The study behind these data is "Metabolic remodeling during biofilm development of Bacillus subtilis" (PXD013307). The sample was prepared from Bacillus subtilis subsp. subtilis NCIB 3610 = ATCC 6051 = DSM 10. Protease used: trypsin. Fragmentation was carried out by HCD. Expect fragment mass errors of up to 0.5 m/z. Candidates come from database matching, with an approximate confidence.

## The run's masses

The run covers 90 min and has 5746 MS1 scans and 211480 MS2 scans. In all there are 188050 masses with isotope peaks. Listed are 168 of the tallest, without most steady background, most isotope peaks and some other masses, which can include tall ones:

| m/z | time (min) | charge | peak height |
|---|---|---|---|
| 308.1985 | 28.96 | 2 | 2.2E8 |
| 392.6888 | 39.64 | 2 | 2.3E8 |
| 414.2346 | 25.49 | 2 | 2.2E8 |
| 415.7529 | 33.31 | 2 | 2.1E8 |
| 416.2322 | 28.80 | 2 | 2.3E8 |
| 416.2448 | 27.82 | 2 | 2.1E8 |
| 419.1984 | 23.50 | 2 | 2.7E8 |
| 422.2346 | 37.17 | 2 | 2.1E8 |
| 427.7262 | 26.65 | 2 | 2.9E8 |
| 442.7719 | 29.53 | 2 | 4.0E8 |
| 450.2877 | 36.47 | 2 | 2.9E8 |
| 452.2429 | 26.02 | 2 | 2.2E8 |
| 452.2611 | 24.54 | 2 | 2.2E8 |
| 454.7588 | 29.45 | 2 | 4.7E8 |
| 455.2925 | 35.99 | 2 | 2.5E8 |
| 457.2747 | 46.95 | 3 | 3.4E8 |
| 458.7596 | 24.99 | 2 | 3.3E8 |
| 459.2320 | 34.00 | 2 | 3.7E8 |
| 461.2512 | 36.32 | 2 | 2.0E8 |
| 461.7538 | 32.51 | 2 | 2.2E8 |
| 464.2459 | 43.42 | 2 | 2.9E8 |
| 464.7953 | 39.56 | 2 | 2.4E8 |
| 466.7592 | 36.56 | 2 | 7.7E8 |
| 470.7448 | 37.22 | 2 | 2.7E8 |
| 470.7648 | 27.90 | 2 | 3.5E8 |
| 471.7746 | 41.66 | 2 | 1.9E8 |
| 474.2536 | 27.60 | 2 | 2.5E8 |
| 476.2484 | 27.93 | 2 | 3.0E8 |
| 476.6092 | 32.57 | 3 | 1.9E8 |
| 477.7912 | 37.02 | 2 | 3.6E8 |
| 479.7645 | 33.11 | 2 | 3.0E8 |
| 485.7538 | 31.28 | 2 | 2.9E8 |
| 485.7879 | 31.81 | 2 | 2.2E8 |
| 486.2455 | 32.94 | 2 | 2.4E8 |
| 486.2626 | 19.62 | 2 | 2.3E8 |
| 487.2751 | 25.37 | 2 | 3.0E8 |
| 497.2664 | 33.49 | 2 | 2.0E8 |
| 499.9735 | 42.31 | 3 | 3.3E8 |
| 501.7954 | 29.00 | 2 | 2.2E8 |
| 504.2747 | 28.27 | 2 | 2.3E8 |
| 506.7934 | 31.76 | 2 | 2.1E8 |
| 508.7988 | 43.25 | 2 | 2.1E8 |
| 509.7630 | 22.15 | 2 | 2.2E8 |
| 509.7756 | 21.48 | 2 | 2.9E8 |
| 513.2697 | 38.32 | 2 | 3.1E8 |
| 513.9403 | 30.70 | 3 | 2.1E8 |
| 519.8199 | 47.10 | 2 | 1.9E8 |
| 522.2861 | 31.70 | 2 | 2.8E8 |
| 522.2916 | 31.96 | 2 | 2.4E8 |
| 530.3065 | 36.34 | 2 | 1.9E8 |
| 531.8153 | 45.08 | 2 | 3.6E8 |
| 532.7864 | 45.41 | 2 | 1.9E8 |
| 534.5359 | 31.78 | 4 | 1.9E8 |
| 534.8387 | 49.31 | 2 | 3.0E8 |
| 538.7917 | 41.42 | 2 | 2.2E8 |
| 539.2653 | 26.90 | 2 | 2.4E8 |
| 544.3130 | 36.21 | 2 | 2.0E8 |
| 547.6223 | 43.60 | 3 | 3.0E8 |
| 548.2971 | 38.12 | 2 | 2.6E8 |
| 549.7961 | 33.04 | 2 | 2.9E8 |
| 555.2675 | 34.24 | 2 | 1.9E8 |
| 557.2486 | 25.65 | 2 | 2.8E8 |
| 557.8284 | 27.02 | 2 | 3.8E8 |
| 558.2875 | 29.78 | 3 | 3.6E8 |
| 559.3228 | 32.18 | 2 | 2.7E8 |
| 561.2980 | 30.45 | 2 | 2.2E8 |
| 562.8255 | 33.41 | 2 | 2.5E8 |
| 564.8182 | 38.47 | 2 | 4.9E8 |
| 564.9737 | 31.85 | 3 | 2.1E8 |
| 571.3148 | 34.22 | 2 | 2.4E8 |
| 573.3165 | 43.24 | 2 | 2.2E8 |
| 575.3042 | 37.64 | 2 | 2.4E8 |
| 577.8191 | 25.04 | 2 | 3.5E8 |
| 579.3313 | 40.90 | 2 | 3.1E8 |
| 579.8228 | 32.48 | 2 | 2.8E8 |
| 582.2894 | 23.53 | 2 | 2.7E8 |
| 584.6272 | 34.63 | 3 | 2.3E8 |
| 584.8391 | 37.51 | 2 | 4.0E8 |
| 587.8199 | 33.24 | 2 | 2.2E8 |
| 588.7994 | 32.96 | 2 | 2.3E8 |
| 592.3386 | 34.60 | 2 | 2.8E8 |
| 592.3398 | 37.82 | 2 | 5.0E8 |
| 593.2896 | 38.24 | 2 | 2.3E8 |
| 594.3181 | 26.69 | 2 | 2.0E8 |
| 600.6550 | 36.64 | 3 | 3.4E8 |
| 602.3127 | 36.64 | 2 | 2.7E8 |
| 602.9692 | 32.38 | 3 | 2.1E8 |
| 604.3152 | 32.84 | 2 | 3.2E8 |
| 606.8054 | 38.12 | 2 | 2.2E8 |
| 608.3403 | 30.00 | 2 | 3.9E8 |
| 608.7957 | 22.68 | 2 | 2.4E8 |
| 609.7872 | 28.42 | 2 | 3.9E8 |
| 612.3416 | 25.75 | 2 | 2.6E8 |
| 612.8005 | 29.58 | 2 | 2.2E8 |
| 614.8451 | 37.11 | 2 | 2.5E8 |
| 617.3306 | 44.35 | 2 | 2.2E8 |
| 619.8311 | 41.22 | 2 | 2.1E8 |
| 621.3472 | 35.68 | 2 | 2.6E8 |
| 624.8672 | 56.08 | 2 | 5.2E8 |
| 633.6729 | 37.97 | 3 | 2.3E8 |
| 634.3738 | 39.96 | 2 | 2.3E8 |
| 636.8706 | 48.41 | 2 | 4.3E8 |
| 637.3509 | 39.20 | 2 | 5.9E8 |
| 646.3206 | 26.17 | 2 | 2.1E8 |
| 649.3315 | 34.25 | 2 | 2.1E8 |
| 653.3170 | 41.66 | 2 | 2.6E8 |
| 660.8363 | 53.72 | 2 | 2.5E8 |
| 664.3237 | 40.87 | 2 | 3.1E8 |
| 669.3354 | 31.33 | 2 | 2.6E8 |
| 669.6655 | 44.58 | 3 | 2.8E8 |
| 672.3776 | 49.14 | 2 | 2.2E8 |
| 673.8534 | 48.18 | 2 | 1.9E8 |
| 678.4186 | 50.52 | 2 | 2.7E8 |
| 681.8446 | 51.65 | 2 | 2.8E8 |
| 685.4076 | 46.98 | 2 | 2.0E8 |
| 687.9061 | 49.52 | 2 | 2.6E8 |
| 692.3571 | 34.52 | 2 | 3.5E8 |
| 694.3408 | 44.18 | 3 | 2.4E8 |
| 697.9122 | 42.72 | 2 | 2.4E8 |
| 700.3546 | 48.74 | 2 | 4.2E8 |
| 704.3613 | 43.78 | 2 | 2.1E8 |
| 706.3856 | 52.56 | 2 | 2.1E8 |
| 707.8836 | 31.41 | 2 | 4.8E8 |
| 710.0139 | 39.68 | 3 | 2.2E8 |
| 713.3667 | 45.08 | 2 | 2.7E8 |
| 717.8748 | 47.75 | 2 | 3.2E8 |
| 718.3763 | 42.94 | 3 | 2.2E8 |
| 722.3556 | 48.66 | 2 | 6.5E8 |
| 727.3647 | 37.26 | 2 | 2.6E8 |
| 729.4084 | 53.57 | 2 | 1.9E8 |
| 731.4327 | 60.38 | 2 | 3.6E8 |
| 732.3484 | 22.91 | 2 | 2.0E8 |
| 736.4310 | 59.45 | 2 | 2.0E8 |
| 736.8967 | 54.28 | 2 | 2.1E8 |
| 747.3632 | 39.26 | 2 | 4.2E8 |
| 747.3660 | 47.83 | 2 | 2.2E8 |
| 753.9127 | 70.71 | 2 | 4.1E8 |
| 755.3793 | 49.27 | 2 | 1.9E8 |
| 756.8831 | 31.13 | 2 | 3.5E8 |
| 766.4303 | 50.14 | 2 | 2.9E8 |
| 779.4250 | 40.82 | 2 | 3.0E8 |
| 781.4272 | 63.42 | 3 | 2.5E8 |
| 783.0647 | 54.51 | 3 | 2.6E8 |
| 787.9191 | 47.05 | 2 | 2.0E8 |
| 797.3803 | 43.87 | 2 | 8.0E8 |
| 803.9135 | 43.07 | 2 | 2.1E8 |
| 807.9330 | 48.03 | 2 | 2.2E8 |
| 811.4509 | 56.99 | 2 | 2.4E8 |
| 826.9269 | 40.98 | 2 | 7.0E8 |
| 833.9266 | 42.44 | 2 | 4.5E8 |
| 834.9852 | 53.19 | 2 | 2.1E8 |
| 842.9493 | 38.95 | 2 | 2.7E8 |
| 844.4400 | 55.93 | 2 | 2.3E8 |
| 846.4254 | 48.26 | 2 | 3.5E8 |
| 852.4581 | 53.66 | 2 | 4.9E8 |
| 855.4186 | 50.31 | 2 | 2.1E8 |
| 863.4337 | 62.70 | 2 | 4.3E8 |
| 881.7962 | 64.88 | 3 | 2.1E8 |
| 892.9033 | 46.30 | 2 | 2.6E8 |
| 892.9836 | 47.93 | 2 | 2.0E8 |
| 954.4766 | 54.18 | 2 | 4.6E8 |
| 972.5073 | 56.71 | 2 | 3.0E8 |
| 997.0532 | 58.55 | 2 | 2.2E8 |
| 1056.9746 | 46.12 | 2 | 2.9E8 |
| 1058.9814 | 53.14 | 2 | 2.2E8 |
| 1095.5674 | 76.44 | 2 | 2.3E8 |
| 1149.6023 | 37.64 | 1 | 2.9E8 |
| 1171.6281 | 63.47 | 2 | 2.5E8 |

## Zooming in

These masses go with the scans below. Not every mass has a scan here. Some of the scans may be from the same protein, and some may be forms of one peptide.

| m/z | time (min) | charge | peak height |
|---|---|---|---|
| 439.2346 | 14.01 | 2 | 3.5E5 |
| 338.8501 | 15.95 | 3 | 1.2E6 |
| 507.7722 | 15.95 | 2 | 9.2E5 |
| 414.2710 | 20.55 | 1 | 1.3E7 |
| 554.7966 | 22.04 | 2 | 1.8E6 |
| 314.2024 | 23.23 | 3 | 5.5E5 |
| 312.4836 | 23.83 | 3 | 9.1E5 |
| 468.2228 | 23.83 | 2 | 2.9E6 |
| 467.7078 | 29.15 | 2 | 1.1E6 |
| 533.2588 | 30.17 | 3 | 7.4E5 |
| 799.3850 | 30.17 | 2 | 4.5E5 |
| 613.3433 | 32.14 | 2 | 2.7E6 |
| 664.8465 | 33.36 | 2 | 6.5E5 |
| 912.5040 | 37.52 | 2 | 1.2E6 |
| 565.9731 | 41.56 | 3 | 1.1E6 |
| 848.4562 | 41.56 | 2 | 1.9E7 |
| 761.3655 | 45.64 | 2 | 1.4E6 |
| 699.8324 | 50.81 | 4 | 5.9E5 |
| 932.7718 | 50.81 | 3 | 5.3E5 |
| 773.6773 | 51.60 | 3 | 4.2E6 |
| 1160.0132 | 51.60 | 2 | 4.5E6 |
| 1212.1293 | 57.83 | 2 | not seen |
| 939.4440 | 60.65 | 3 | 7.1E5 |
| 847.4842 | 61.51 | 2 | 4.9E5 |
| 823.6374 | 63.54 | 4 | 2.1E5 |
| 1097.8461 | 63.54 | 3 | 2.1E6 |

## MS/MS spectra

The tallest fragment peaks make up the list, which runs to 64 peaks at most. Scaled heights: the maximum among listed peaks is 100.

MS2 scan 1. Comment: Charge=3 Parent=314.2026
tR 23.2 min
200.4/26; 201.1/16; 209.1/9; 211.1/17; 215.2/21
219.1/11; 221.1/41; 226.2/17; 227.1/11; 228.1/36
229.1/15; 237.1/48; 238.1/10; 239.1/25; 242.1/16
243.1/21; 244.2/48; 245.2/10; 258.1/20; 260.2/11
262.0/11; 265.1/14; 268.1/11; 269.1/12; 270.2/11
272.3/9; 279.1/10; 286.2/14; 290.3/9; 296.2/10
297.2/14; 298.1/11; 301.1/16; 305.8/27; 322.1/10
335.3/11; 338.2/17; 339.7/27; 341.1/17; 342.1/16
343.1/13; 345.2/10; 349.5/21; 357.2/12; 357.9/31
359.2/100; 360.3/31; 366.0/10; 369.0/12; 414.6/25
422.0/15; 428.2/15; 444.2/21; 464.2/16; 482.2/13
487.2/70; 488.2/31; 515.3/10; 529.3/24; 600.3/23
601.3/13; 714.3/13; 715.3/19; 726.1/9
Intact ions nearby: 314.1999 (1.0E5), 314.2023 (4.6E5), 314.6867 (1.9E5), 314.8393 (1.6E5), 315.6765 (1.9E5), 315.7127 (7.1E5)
Fragment annotation:
ion	m/z
y2	262.0
y3	359.2
y4	487.2
y4^2+	244.2
y5	600.3
y6	714.3
y6^2+	357.9
b4^2+	228.1
b2-H2O	209.1
b3 or y3-H2O	341.1
y3 isotope	360.3
y4 isotope	488.2
Best candidate: IINIKPSR (confidence 99%)
From: o-succinylbenzoate synthase (menC, O34514)

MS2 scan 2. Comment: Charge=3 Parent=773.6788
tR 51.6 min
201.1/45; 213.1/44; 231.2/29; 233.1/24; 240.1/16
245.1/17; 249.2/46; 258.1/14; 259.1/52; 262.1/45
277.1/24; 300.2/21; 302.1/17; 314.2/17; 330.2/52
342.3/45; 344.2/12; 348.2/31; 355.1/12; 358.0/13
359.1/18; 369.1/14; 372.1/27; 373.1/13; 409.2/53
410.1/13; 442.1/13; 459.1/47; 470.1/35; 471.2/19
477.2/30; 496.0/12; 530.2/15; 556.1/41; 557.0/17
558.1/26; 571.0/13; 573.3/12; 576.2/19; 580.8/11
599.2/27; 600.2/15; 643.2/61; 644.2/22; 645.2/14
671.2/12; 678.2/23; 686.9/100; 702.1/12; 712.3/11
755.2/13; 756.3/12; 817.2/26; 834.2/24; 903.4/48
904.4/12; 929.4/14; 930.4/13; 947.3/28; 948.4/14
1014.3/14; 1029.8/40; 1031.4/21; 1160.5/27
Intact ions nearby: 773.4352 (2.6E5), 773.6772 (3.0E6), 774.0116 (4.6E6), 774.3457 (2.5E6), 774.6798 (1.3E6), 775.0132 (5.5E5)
Fragment annotation:
ion	m/z
y2	262.1
y3	409.2
y4	556.1
y5	643.2
y7	903.4
y8	1031.4
y9	1160.5
y11^2+	686.9
b2	277.1
b3	348.2
b4	477.2
b5	576.2
b8	834.2
b18^2+	1029.8
b2-H2O	259.1
b4-H2O	459.1
b9-H2O	929.4
a2	249.2
y3 isotope	410.1
y4 isotope	557.0
y5 isotope	644.2
y7 isotope	904.4
Best candidate: EFAEVSGNLPDEQEMSFFDK (confidence 99%)
From: Chaperone protein DnaJ (dnaJ, P17631)

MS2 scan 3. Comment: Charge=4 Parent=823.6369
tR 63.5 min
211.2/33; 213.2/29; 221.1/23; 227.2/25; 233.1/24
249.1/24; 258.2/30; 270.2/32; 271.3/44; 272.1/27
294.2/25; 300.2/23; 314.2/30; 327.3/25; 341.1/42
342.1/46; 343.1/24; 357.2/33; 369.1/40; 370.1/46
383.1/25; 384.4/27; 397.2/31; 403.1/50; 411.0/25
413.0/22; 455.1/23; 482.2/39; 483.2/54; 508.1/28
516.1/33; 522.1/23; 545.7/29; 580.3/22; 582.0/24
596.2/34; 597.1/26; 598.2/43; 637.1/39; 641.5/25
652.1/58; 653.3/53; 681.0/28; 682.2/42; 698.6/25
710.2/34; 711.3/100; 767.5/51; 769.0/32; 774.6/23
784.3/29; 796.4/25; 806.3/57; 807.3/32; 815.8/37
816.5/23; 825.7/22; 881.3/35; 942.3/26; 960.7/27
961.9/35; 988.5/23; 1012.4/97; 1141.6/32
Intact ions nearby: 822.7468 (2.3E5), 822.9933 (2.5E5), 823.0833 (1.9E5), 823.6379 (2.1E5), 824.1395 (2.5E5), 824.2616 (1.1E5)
Fragment annotation:
ion	m/z
y3	341.1
y6	652.1
b4	403.1
b5	516.1
Best candidate: DGDDIYC[Carbamidomethyl]EMPLTFAQAALGDEVEVPTLHGK (confidence 90%)
From: Chaperone protein DnaJ (dnaJ, P17631)

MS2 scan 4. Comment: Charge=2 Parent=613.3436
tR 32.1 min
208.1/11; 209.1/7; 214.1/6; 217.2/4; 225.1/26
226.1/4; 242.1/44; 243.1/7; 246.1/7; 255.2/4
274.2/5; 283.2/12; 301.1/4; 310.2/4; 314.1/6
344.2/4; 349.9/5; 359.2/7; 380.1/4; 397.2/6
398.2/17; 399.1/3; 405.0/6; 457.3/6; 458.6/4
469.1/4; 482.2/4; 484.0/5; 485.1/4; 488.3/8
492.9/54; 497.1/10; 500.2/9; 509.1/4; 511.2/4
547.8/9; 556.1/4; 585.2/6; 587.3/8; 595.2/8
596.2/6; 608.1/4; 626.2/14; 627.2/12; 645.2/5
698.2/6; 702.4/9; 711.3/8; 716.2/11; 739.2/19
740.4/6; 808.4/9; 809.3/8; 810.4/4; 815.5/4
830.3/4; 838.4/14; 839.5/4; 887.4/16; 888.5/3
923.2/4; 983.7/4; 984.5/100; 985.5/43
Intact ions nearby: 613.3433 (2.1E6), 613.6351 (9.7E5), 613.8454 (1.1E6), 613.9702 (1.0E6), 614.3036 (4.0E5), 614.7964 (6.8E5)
Fragment annotation:
ion	m/z
y2	246.1
y3	359.2
y4	488.3
y5	587.3
y6	702.4
y7	830.3
y8	887.4
y9	984.5
y9^2+	492.9
b2	242.1
y10-H2O^2+	547.8
b2-NH3	225.1
a2	214.1
y8 isotope	888.5
y9 isotope	985.5
Best candidate: IQPGQDVELVK (confidence 99%)
From: o-succinylbenzoate synthase (menC, O34514)

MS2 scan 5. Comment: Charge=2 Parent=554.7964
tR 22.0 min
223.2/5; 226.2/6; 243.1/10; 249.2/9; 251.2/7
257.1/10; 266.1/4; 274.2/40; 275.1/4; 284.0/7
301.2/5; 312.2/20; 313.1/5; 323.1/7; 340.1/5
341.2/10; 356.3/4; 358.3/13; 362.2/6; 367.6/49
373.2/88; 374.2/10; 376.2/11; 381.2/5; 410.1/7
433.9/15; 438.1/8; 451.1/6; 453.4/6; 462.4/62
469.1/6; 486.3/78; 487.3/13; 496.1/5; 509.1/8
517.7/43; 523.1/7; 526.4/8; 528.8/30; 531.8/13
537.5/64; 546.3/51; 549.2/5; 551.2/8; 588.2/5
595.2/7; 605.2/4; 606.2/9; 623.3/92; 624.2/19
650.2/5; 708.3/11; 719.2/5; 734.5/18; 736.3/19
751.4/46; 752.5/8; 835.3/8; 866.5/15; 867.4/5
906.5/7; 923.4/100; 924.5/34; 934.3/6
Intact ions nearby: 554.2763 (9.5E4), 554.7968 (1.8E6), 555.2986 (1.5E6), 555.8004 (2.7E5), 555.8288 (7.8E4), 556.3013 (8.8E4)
Fragment annotation:
ion	m/z
y2	274.2
y3	373.2
y4	486.3
y6	751.4
y6^2+	376.2
y7	866.5
y7^2+	433.9
y8	923.4
y8^2+	462.4
y9^2+	526.4
b3	243.1
b4	358.3
b7	736.3
b8	835.3
b9	934.3
y2-NH3	257.1
y3-NH3	356.3
y6-NH3	734.5
b3-NH3	226.2
b4-H2O	340.1
b4-NH3	341.2
b5-NH3	469.1
b6-H2O	605.2
b6-NH3	606.2
b7-NH3	719.2
a6	595.2
a7	708.3
y5^2+ or b6^2+	312.2
y5 or b6	623.3
y3 isotope	374.2
y4 isotope	487.3
y6 isotope	752.5
y7 isotope	867.4
y8 isotope	924.5
Best candidate: GQGDQHIVVR (confidence 99%)
From: Chaperone protein DnaJ (dnaJ, P17631)

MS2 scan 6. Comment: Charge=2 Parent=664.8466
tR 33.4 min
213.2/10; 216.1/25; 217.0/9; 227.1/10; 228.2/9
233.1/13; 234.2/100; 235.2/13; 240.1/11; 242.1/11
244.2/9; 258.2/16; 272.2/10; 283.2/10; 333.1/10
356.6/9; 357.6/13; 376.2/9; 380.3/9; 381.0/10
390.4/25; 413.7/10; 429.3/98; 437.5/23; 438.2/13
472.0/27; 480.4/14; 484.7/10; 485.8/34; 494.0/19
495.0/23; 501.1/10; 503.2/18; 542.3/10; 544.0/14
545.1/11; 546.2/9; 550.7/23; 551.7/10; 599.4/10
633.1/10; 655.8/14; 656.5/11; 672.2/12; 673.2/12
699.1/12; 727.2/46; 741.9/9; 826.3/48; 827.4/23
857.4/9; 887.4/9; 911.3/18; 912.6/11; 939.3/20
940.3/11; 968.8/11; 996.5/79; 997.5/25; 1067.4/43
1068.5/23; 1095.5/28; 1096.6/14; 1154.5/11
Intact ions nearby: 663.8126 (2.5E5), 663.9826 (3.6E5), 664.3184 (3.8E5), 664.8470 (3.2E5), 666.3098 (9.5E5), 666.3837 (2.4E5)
Fragment annotation:
ion	m/z
y2	234.2
y3	333.1
y4	390.4
y5	503.2
b2	272.2
b5	727.2
b6	826.3
b7	939.3
b8	996.5
b9	1095.5
y2-H2O	216.1
a2	244.2
y10-H2O or a10	1154.5
parent-H2O^2+	655.8
b6 isotope	827.4
b7 isotope	940.3
b8 isotope	997.5
b9 isotope	1096.6
Best candidate: RDYYEVLGVSK (confidence 99%)
From: Chaperone protein DnaJ (dnaJ, P17631)

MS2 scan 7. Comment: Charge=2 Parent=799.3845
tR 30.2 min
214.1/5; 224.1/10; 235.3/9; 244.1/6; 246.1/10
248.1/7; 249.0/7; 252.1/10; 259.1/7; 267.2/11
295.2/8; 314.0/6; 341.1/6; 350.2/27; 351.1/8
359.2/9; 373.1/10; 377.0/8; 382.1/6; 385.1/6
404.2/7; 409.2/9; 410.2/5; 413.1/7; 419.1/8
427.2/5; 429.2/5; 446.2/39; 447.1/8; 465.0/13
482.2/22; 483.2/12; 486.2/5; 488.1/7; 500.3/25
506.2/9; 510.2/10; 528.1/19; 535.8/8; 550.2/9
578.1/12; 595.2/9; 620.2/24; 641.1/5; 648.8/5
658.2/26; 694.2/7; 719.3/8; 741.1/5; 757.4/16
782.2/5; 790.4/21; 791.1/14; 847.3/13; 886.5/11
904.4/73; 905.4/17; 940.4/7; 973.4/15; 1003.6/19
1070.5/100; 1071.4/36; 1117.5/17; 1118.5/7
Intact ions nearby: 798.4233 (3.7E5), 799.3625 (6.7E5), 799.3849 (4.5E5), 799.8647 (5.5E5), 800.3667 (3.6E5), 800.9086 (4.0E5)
Fragment annotation:
ion	m/z
y2	246.1
y3	359.2
y4	446.2
y6	658.2
y7	757.4
y8	886.5
y9	973.4
y10	1070.5
y10^2+	535.8
b4	528.1
b8	940.4
b11^2+	620.2
y3-H2O	341.1
y4-NH3	429.2
b2-H2O	259.1
b3-H2O	373.1
b4-H2O	510.2
b6-H2O	694.2
a2	249.0
parent-H2O^2+	790.4
y4 isotope	447.1
y10 isotope	1071.4
Best candidate: EFNHPSEVPDSLAR (confidence 99%)
From: o-succinylbenzoate synthase (menC, O34514)

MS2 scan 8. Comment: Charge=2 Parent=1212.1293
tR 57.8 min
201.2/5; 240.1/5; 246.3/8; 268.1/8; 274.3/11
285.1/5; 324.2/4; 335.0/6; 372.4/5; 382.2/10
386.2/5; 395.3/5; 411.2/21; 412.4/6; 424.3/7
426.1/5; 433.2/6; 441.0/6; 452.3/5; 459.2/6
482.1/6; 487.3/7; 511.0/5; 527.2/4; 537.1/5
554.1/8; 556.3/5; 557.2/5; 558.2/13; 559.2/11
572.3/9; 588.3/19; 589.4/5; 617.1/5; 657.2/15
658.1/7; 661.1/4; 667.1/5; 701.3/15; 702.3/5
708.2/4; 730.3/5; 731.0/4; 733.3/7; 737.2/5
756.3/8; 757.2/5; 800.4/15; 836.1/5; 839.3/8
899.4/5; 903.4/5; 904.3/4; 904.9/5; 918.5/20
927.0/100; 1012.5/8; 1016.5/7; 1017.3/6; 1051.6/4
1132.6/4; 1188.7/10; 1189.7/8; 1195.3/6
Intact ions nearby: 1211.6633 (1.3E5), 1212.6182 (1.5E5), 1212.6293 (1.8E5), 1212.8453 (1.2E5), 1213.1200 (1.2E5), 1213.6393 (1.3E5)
Fragment annotation:
ion	m/z
y2	274.3
y3	411.2
y4	558.2
y5	657.2
y6	756.3
y7	903.4
y8	1016.5
y10	1188.7
y18^2+	927.0
b4	386.2
b6	572.3
b9	839.3
b3-H2O	240.1
b5-NH3	426.1
b6-H2O	554.1
b8-H2O	708.2
y3 isotope	412.4
y5 isotope	658.1
y6 isotope	757.2
y8 isotope	1017.3
y10 isotope	1189.7
Best candidate: LSGQGEPGINGGPAGDLFVVFHVR (confidence 99%)
From: Chaperone protein DnaJ (dnaJ, P17631)

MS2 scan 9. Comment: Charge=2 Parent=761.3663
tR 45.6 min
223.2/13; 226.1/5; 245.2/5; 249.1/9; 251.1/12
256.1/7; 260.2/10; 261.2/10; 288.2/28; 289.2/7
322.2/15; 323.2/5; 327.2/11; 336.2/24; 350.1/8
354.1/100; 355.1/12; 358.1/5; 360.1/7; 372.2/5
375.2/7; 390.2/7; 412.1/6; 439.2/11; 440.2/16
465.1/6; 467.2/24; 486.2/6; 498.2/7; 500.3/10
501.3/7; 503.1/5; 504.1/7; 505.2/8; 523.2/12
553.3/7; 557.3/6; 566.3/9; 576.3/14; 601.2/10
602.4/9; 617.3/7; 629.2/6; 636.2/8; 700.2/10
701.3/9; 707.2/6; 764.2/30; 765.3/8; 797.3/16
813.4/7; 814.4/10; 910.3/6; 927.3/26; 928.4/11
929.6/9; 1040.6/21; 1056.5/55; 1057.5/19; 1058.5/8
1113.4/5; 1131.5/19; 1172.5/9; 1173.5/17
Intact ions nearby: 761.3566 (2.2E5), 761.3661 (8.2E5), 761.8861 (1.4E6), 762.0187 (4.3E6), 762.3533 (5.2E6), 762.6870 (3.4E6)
Fragment annotation:
ion	m/z
y2	288.2
y4	500.3
y5	601.2
y6	700.2
y7	813.4
y8	928.4
y9	1057.5
y10	1172.5
b2	350.1
b3	465.1
a2	322.2
a4	566.3
y9 isotope	1058.5
Best candidate: YWDEDIVTPDIR (confidence 99%)
From: o-succinylbenzoate synthase (menC, O34514)

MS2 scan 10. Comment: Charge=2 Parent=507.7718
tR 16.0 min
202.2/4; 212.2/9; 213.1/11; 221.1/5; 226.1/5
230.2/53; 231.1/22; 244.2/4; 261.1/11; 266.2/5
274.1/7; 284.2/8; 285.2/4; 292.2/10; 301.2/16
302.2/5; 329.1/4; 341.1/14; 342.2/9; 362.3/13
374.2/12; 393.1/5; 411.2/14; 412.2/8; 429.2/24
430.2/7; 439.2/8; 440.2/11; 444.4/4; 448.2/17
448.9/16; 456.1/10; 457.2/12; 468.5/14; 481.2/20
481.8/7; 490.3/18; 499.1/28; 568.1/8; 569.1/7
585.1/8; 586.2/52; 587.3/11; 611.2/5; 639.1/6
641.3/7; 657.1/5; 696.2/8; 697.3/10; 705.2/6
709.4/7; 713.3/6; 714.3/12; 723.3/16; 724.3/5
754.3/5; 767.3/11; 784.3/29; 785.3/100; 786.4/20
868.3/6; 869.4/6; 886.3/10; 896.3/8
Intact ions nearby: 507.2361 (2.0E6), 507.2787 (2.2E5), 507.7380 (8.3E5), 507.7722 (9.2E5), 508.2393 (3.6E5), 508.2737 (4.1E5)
Fragment annotation:
ion	m/z
y2	261.1
y3	374.2
y5	586.2
y6	723.3
y6^2+	362.3
y7	886.3
b2	292.2
b3	429.2
b5	641.3
b6	754.3
y2-NH3	244.2
y6-H2O	705.2
y7-NH3	869.4
b2-H2O	274.1
b3-H2O	411.2
b3 isotope	430.2
y5 isotope	587.3
y6 isotope	724.3
Best candidate: KYHPDINK (confidence 99%)
From: Chaperone protein DnaJ (dnaJ, P17631)

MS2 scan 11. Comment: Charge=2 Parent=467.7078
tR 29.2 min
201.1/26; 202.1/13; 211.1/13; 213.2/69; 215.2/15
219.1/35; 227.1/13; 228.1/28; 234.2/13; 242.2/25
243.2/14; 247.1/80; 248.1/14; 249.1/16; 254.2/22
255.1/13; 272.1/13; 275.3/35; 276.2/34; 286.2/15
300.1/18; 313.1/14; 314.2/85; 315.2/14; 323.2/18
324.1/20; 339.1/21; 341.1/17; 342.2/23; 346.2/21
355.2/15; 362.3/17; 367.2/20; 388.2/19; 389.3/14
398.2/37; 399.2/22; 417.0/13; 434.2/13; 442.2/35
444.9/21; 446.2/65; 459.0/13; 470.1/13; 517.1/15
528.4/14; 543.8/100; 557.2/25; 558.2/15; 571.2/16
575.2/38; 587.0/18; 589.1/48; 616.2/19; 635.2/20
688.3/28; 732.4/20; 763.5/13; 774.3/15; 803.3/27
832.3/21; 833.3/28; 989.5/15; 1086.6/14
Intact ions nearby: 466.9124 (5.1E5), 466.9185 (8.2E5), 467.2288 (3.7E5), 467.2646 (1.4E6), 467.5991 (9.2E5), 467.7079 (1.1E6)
Fragment annotation:
ion	m/z
y2	213.2
y3	341.1
y4	442.2
y5	589.1
y6	688.3
y7	803.3
b2	247.1
b3	346.2
y3-H2O	323.2
y3-NH3	324.1
a2	219.1
Best candidate: MDVFTQHG (confidence 99%)
From: o-succinylbenzoate synthase (menC, O34514)

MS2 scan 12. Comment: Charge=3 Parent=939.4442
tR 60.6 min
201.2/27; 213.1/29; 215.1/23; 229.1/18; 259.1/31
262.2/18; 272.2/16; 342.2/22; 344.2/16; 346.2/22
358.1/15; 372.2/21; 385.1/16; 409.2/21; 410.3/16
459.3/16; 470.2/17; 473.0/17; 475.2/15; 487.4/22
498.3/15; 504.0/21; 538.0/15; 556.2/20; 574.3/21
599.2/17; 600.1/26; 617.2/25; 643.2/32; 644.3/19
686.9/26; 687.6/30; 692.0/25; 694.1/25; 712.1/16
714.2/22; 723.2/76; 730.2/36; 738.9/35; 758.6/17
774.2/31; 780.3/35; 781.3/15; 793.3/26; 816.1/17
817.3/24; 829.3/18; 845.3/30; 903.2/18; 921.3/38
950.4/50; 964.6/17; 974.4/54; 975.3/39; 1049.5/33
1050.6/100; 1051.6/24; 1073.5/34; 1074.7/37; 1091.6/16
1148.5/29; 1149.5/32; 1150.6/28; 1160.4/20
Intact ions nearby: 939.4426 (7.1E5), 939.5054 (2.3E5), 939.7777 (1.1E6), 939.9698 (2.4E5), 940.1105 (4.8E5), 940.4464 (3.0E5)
Against scan 2, the neutral mass is about 497.30 Da heavier. Recurring here: that scan's y2, y3, y4, y5, y7, y9 and y11^2+. Shifted by that mass: scan 2's b3 to 845.3 (b7 here), b4 to 974.4 (b8 here), b5 to 1073.5 (b9 here).
Fragment annotation:
ion	m/z
y2	262.2
y3	409.2
y4	556.2
y5	643.2
y6	774.2
y7	903.2
y9	1160.4
y11^2+	686.9
b2	229.1
b3	342.2
b4	498.3
b7	845.3
b8	974.4
b9	1073.5
b13^2+	723.2
a4	470.2
a5	599.2
y14^2+ or b15^2+	829.3
b8 isotope	975.3
Best candidate: DIIREFAEVSGNLPDEQEMSFFDK (confidence 99%)
From: Chaperone protein DnaJ (dnaJ, P17631)

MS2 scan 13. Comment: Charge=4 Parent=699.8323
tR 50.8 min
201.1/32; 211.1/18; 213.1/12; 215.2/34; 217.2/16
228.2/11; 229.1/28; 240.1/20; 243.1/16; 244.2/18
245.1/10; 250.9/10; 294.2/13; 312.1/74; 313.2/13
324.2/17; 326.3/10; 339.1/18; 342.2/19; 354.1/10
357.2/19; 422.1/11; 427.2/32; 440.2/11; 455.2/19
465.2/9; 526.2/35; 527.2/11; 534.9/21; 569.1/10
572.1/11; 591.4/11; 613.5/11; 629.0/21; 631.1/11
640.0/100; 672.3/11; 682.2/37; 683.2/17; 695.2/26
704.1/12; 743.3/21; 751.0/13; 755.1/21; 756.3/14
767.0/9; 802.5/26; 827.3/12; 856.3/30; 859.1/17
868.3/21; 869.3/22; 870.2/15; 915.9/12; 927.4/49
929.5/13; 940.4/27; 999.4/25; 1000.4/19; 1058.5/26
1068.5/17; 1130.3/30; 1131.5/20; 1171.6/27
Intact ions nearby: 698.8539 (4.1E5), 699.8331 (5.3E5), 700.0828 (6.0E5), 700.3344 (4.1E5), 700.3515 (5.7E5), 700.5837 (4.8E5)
Fragment annotation:
ion	m/z
y2	312.1
y3	427.2
y4	526.2
y7	869.3
y8	940.4
y9	1068.5
y9^2+	534.9
y10^2+	591.4
y11^2+	640.0
y12^2+	704.1
b2	243.1
y2-H2O	294.2
b4-H2O	455.2
b8-H2O	999.4
b9-H2O	1130.3
a2	215.2
y4 isotope	527.2
y7 isotope	870.2
b8-H2O isotope	1000.4
b9-H2O isotope	1131.5
Best candidate: ELDDYHLMMIEQPLQADDIVDHR (confidence 99%)
From: o-succinylbenzoate synthase (menC, O34514)

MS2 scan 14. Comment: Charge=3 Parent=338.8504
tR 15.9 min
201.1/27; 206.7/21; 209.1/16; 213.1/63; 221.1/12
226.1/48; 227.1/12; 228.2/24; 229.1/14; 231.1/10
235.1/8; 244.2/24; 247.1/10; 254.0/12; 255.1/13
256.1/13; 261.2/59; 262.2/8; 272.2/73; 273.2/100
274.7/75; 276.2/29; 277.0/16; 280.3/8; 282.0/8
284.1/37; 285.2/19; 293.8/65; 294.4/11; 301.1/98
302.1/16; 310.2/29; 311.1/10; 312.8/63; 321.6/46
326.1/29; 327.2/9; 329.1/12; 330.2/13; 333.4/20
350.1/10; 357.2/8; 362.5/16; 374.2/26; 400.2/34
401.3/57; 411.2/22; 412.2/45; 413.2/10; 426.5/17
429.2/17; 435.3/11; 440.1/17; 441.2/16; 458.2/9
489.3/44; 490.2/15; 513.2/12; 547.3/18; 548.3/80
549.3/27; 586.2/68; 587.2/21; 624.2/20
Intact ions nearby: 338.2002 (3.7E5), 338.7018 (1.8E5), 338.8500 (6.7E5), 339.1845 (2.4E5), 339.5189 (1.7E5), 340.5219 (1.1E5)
Same neutral mass as scan 10, in a different charge state and at about the same time. The peaks in common include scan 10's b3, y2, y3, y5 and y6^2+.
Fragment annotation:
ion	m/z
y2	261.2
y3	374.2
y4	489.3
y5	586.2
y5^2+	293.8
y6^2+	362.5
b3	429.2
b5^2+	321.6
a3	401.3
y4 isotope	490.2
y5 isotope	587.2
Best candidate: KYHPDINK (confidence 98%)
From: Chaperone protein DnaJ (dnaJ, P17631)

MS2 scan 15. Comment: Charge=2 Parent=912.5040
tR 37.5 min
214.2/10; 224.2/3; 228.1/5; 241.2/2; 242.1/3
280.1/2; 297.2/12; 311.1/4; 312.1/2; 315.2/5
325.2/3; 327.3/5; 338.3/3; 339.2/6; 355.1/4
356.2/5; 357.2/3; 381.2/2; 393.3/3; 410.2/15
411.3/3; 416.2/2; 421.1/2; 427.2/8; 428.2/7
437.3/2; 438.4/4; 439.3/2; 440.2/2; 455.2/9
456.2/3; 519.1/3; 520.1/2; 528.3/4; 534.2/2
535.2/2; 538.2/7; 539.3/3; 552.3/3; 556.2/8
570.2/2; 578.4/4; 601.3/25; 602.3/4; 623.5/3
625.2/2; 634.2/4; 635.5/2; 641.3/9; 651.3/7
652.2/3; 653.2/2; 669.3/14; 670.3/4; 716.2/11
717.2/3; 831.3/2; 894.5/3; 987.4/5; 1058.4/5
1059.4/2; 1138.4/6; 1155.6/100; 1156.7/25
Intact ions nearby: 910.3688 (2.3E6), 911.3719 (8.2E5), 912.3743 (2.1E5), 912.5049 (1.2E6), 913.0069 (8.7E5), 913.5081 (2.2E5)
Fragment annotation:
ion	m/z
y3	416.2
y5	601.3
y6	716.2
y7	831.3
y9	987.4
y10	1058.4
y11	1155.6
b2	242.1
b3	356.2
b4	455.2
b5	556.2
b6	669.3
b9	894.5
y11-NH3	1138.4
b2-H2O	224.2
b3-NH3	339.2
b5-H2O	538.2
b6-H2O	651.3
b8-H2O^2+	410.2
a2	214.2
a4	427.2
a5	528.3
a6	641.3
b4 isotope	456.2
y5 isotope	602.3
b6-H2O isotope	652.2
b6 isotope	670.3
y6 isotope	717.2
y10 isotope	1059.4
y11 isotope	1156.7
Best candidate: KINVTIPAGVDDGQQLR (confidence 99%)
From: Chaperone protein DnaJ (dnaJ, P17631)

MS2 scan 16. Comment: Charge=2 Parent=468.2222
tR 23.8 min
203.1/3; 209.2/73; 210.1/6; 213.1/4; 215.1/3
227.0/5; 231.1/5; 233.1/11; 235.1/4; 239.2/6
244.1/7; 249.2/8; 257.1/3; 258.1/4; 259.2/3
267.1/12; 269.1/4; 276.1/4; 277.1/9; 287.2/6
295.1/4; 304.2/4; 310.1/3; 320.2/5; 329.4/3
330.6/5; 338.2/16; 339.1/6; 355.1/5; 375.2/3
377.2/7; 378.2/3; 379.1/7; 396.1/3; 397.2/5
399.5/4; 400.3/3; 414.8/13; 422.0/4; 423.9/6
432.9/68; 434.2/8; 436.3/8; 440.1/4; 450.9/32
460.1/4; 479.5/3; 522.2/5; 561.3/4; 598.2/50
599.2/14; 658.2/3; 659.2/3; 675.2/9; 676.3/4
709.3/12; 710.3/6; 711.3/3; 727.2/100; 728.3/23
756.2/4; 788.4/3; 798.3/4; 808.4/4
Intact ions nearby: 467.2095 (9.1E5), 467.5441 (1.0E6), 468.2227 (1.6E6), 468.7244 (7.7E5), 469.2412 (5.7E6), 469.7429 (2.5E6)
Fragment annotation:
ion	m/z
y2	304.2
y3	450.9
y4	598.2
y5	727.2
y6^2+	432.9
b2	209.2
b3	338.2
y5-H2O	709.3
b3-H2O	320.2
a3	310.1
y4 isotope	599.2
y5 isotope	728.3
Best candidate: AHEFFER (confidence 99%)
From: Chaperone protein DnaJ (dnaJ, P17631)

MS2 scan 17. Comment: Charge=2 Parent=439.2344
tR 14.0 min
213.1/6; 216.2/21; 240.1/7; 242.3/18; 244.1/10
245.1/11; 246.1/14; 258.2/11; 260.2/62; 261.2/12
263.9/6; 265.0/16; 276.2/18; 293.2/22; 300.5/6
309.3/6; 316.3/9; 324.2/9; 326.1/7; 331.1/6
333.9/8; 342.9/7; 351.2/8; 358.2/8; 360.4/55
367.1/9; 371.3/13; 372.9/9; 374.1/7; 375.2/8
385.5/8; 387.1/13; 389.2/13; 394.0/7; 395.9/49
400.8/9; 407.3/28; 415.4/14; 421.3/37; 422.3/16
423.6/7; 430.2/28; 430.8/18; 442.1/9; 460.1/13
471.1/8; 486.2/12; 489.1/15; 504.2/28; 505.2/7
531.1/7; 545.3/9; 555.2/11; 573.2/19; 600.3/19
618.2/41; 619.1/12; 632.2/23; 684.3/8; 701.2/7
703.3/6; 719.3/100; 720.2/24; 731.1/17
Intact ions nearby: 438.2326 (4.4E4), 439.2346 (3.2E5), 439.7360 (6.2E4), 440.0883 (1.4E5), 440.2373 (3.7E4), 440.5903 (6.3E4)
Fragment annotation:
ion	m/z
y2	260.2
y3	389.2
y4	504.2
y5	632.2
y6	719.3
y6^2+	360.4
y7^2+	395.9
b3	246.1
b5	489.1
b6	618.2
y4-H2O	486.2
b6-H2O	600.3
a7	703.3
parent-H2O^2+	430.2
y4 isotope	505.2
b6 isotope	619.1
y6 isotope	720.2
Best candidate: SASKDEIK (confidence 99%)
From: Chaperone protein DnaJ (dnaJ, P17631)

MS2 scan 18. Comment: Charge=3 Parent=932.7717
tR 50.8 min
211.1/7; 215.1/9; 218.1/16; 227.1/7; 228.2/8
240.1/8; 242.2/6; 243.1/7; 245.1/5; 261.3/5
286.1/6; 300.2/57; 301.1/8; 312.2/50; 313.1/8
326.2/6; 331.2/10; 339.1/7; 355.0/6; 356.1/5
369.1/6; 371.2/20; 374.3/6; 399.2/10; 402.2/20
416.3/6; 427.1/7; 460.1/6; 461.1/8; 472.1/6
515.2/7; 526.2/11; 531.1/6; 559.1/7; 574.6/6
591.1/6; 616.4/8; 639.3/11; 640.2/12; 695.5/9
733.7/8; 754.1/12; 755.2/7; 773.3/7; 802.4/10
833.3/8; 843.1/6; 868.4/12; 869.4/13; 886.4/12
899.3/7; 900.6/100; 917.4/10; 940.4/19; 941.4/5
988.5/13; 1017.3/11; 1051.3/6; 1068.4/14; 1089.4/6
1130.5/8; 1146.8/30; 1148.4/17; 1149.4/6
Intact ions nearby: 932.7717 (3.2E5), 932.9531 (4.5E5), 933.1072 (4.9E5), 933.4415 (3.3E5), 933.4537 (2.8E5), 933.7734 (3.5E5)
The same neutral mass as scan 13, at another charge and at about the same time. The peaks in common include scan 13's b2, y2, y3, y4, y7, y8, y9 and y11^2+.
Fragment annotation:
ion	m/z
y2	312.2
y3	427.1
y4	526.2
y5	639.3
y7	869.4
y8	940.4
y9	1068.4
y11^2+	640.2
b2	243.1
b6	773.3
b7	886.4
b8	1017.3
b9	1148.4
b9^2+	574.6
a2	215.1
y8 isotope	941.4
b9 isotope	1149.4
Best candidate: ELDDYHLMMIEQPLQADDIVDHR (confidence 99%)
From: o-succinylbenzoate synthase (menC, O34514)

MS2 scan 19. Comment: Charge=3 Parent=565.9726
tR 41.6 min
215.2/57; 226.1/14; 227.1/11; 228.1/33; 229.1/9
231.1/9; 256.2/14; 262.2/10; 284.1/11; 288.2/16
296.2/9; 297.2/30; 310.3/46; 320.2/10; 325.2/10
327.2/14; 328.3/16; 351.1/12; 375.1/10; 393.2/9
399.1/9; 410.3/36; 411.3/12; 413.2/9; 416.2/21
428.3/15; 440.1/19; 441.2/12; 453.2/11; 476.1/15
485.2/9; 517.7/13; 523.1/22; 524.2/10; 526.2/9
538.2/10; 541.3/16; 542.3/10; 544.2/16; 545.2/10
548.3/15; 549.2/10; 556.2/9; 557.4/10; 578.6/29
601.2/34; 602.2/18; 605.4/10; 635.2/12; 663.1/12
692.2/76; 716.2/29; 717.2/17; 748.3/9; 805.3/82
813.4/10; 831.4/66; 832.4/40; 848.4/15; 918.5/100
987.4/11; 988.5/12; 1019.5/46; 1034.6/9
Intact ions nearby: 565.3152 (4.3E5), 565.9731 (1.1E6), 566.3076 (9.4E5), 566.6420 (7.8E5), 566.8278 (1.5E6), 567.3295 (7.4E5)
Against scan 15, the neutral mass is about 128.10 Da lighter. Recurring here: that scan's y3, y5, y6, y7 and y9. Moved by the same mass: scan 15's b3 to 228.1 (b2 here), b4 to 327.2 (b3 here), b5 to 428.3 (b4 here), b6 to 541.3 (b5 here).
Fragment annotation:
ion	m/z
y2	288.2
y3	416.2
y4	544.2
y5	601.2
y6	716.2
y7	831.4
y9	987.4
y11^2+	578.6
b2	228.1
b3	327.2
b4	428.3
b5	541.3
b11^2+	548.3
y7-H2O	813.4
b4-H2O	410.3
b4-H2O isotope	411.3
y5 isotope	602.2
y6 isotope	717.2
y7 isotope	832.4
Best candidate: INVTIPAGVDDGQQLR (confidence 99%)
From: Chaperone protein DnaJ (dnaJ, P17631)

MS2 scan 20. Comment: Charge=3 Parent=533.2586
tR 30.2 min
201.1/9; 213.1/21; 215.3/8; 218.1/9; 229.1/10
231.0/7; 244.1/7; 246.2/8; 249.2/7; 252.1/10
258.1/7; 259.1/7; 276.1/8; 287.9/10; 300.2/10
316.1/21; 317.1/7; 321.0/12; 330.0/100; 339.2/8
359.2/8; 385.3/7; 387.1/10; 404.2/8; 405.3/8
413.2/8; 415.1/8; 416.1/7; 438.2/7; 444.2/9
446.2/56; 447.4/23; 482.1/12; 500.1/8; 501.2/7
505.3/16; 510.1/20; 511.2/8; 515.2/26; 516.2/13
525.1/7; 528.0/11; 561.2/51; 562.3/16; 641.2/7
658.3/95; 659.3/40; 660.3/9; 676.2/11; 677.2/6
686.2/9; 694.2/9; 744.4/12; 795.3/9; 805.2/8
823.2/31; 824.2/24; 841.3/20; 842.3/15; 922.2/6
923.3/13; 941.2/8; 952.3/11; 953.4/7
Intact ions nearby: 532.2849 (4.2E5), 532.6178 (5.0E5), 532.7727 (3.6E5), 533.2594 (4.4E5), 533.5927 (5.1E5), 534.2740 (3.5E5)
The same neutral mass as scan 7, at another charge and at about the same time. Recurring here: scan 7's y2, y3, y4 and y6.
Fragment annotation:
ion	m/z
y2	246.2
y3	359.2
y4	446.2
y5	561.2
y6	658.3
y6^2+	330.0
b7	841.3
y6-NH3	641.2
b6-H2O	694.2
a2	249.2
b4-H2O or b9-H2O^2+	510.1
y5 isotope	562.3
y6 isotope	659.3
Best candidate: EFNHPSEVPDSLAR (confidence 99%)
From: o-succinylbenzoate synthase (menC, O34514)

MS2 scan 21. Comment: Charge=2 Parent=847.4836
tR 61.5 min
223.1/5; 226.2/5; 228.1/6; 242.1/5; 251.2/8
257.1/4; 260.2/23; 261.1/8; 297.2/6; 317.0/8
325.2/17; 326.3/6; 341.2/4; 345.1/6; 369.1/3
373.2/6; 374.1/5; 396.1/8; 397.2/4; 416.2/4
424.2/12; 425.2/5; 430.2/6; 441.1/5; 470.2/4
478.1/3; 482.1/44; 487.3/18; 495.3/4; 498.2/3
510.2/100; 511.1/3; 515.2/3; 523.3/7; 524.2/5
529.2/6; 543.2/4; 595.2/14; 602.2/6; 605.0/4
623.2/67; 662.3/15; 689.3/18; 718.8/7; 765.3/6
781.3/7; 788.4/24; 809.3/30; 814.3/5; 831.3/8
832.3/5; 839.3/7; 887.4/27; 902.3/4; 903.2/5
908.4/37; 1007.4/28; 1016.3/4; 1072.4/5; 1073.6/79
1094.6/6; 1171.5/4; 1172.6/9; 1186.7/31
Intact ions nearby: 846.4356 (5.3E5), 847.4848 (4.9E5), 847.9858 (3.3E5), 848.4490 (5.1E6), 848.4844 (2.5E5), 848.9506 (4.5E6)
Fragment annotation:
ion	m/z
y2	260.2
y7	831.3
b4	325.2
b5	424.2
b6	523.3
b12	1073.6
y2-H2O	242.1
y3-H2O	373.2
y7-NH3	814.3
a4	297.2
a5	396.1
a6	495.3
y7 isotope	832.3
Best candidate: VPAGVVVGLAPLDDMLK (confidence 99%)
From: o-succinylbenzoate synthase (menC, O34514)

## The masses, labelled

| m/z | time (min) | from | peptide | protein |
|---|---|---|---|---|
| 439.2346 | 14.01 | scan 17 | SASKDEIK | dnaJ |
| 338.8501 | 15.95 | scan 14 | KYHPDINK | dnaJ |
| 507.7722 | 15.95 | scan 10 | KYHPDINK | dnaJ |
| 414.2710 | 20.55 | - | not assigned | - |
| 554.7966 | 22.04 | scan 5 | GQGDQHIVVR | dnaJ |
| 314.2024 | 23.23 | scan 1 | IINIKPSR | menC |
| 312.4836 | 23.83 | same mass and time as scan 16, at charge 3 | AHEFFER | dnaJ |
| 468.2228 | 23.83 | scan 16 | AHEFFER | dnaJ |
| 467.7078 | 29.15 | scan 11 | MDVFTQHG | menC |
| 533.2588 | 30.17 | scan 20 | EFNHPSEVPDSLAR | menC |
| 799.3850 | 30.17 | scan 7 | EFNHPSEVPDSLAR | menC |
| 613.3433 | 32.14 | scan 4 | IQPGQDVELVK | menC |
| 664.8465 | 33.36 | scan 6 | RDYYEVLGVSK | dnaJ |
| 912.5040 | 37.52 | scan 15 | KINVTIPAGVDDGQQLR | dnaJ |
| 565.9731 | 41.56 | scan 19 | INVTIPAGVDDGQQLR | dnaJ |
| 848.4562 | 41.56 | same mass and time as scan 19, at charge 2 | INVTIPAGVDDGQQLR | dnaJ |
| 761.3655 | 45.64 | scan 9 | YWDEDIVTPDIR | menC |
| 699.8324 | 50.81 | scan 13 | ELDDYHLMMIEQPLQADDIVDHR | menC |
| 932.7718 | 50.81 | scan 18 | ELDDYHLMMIEQPLQADDIVDHR | menC |
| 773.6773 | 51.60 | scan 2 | EFAEVSGNLPDEQEMSFFDK | dnaJ |
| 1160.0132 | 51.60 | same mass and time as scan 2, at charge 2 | EFAEVSGNLPDEQEMSFFDK | dnaJ |
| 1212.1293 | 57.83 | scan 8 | LSGQGEPGINGGPAGDLFVVFHVR | dnaJ |
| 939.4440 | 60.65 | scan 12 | DIIREFAEVSGNLPDEQEMSFFDK | dnaJ |
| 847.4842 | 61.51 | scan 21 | VPAGVVVGLAPLDDMLK | menC |
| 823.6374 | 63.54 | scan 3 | DGDDIYC[Carbamidomethyl]EMPLTFAQAALGDEVEVPTLHGK | dnaJ |
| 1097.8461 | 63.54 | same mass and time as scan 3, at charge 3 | DGDDIYC[Carbamidomethyl]EMPLTFAQAALGDEVEVPTLHGK | dnaJ |

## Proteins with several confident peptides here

- Scans 1, 4, 7, 9, 11, 13, 18, 20 and 21: 7 peptides of o-succinylbenzoate synthase (menC, O34514). These scans cover residues 81-94, 132-148, 165-175, 204-226, 259-266, 323-334 and 364-371 of its 371 residues.
- Scans 2, 3, 5, 6, 8, 10, 12, 14, 15, 16, 17 and 19: 11 peptides of Chaperone protein DnaJ (dnaJ, P17631). These scans cover residues 4-22, 31-38, 216-293, 322-331 and 344-367 of its 375 residues.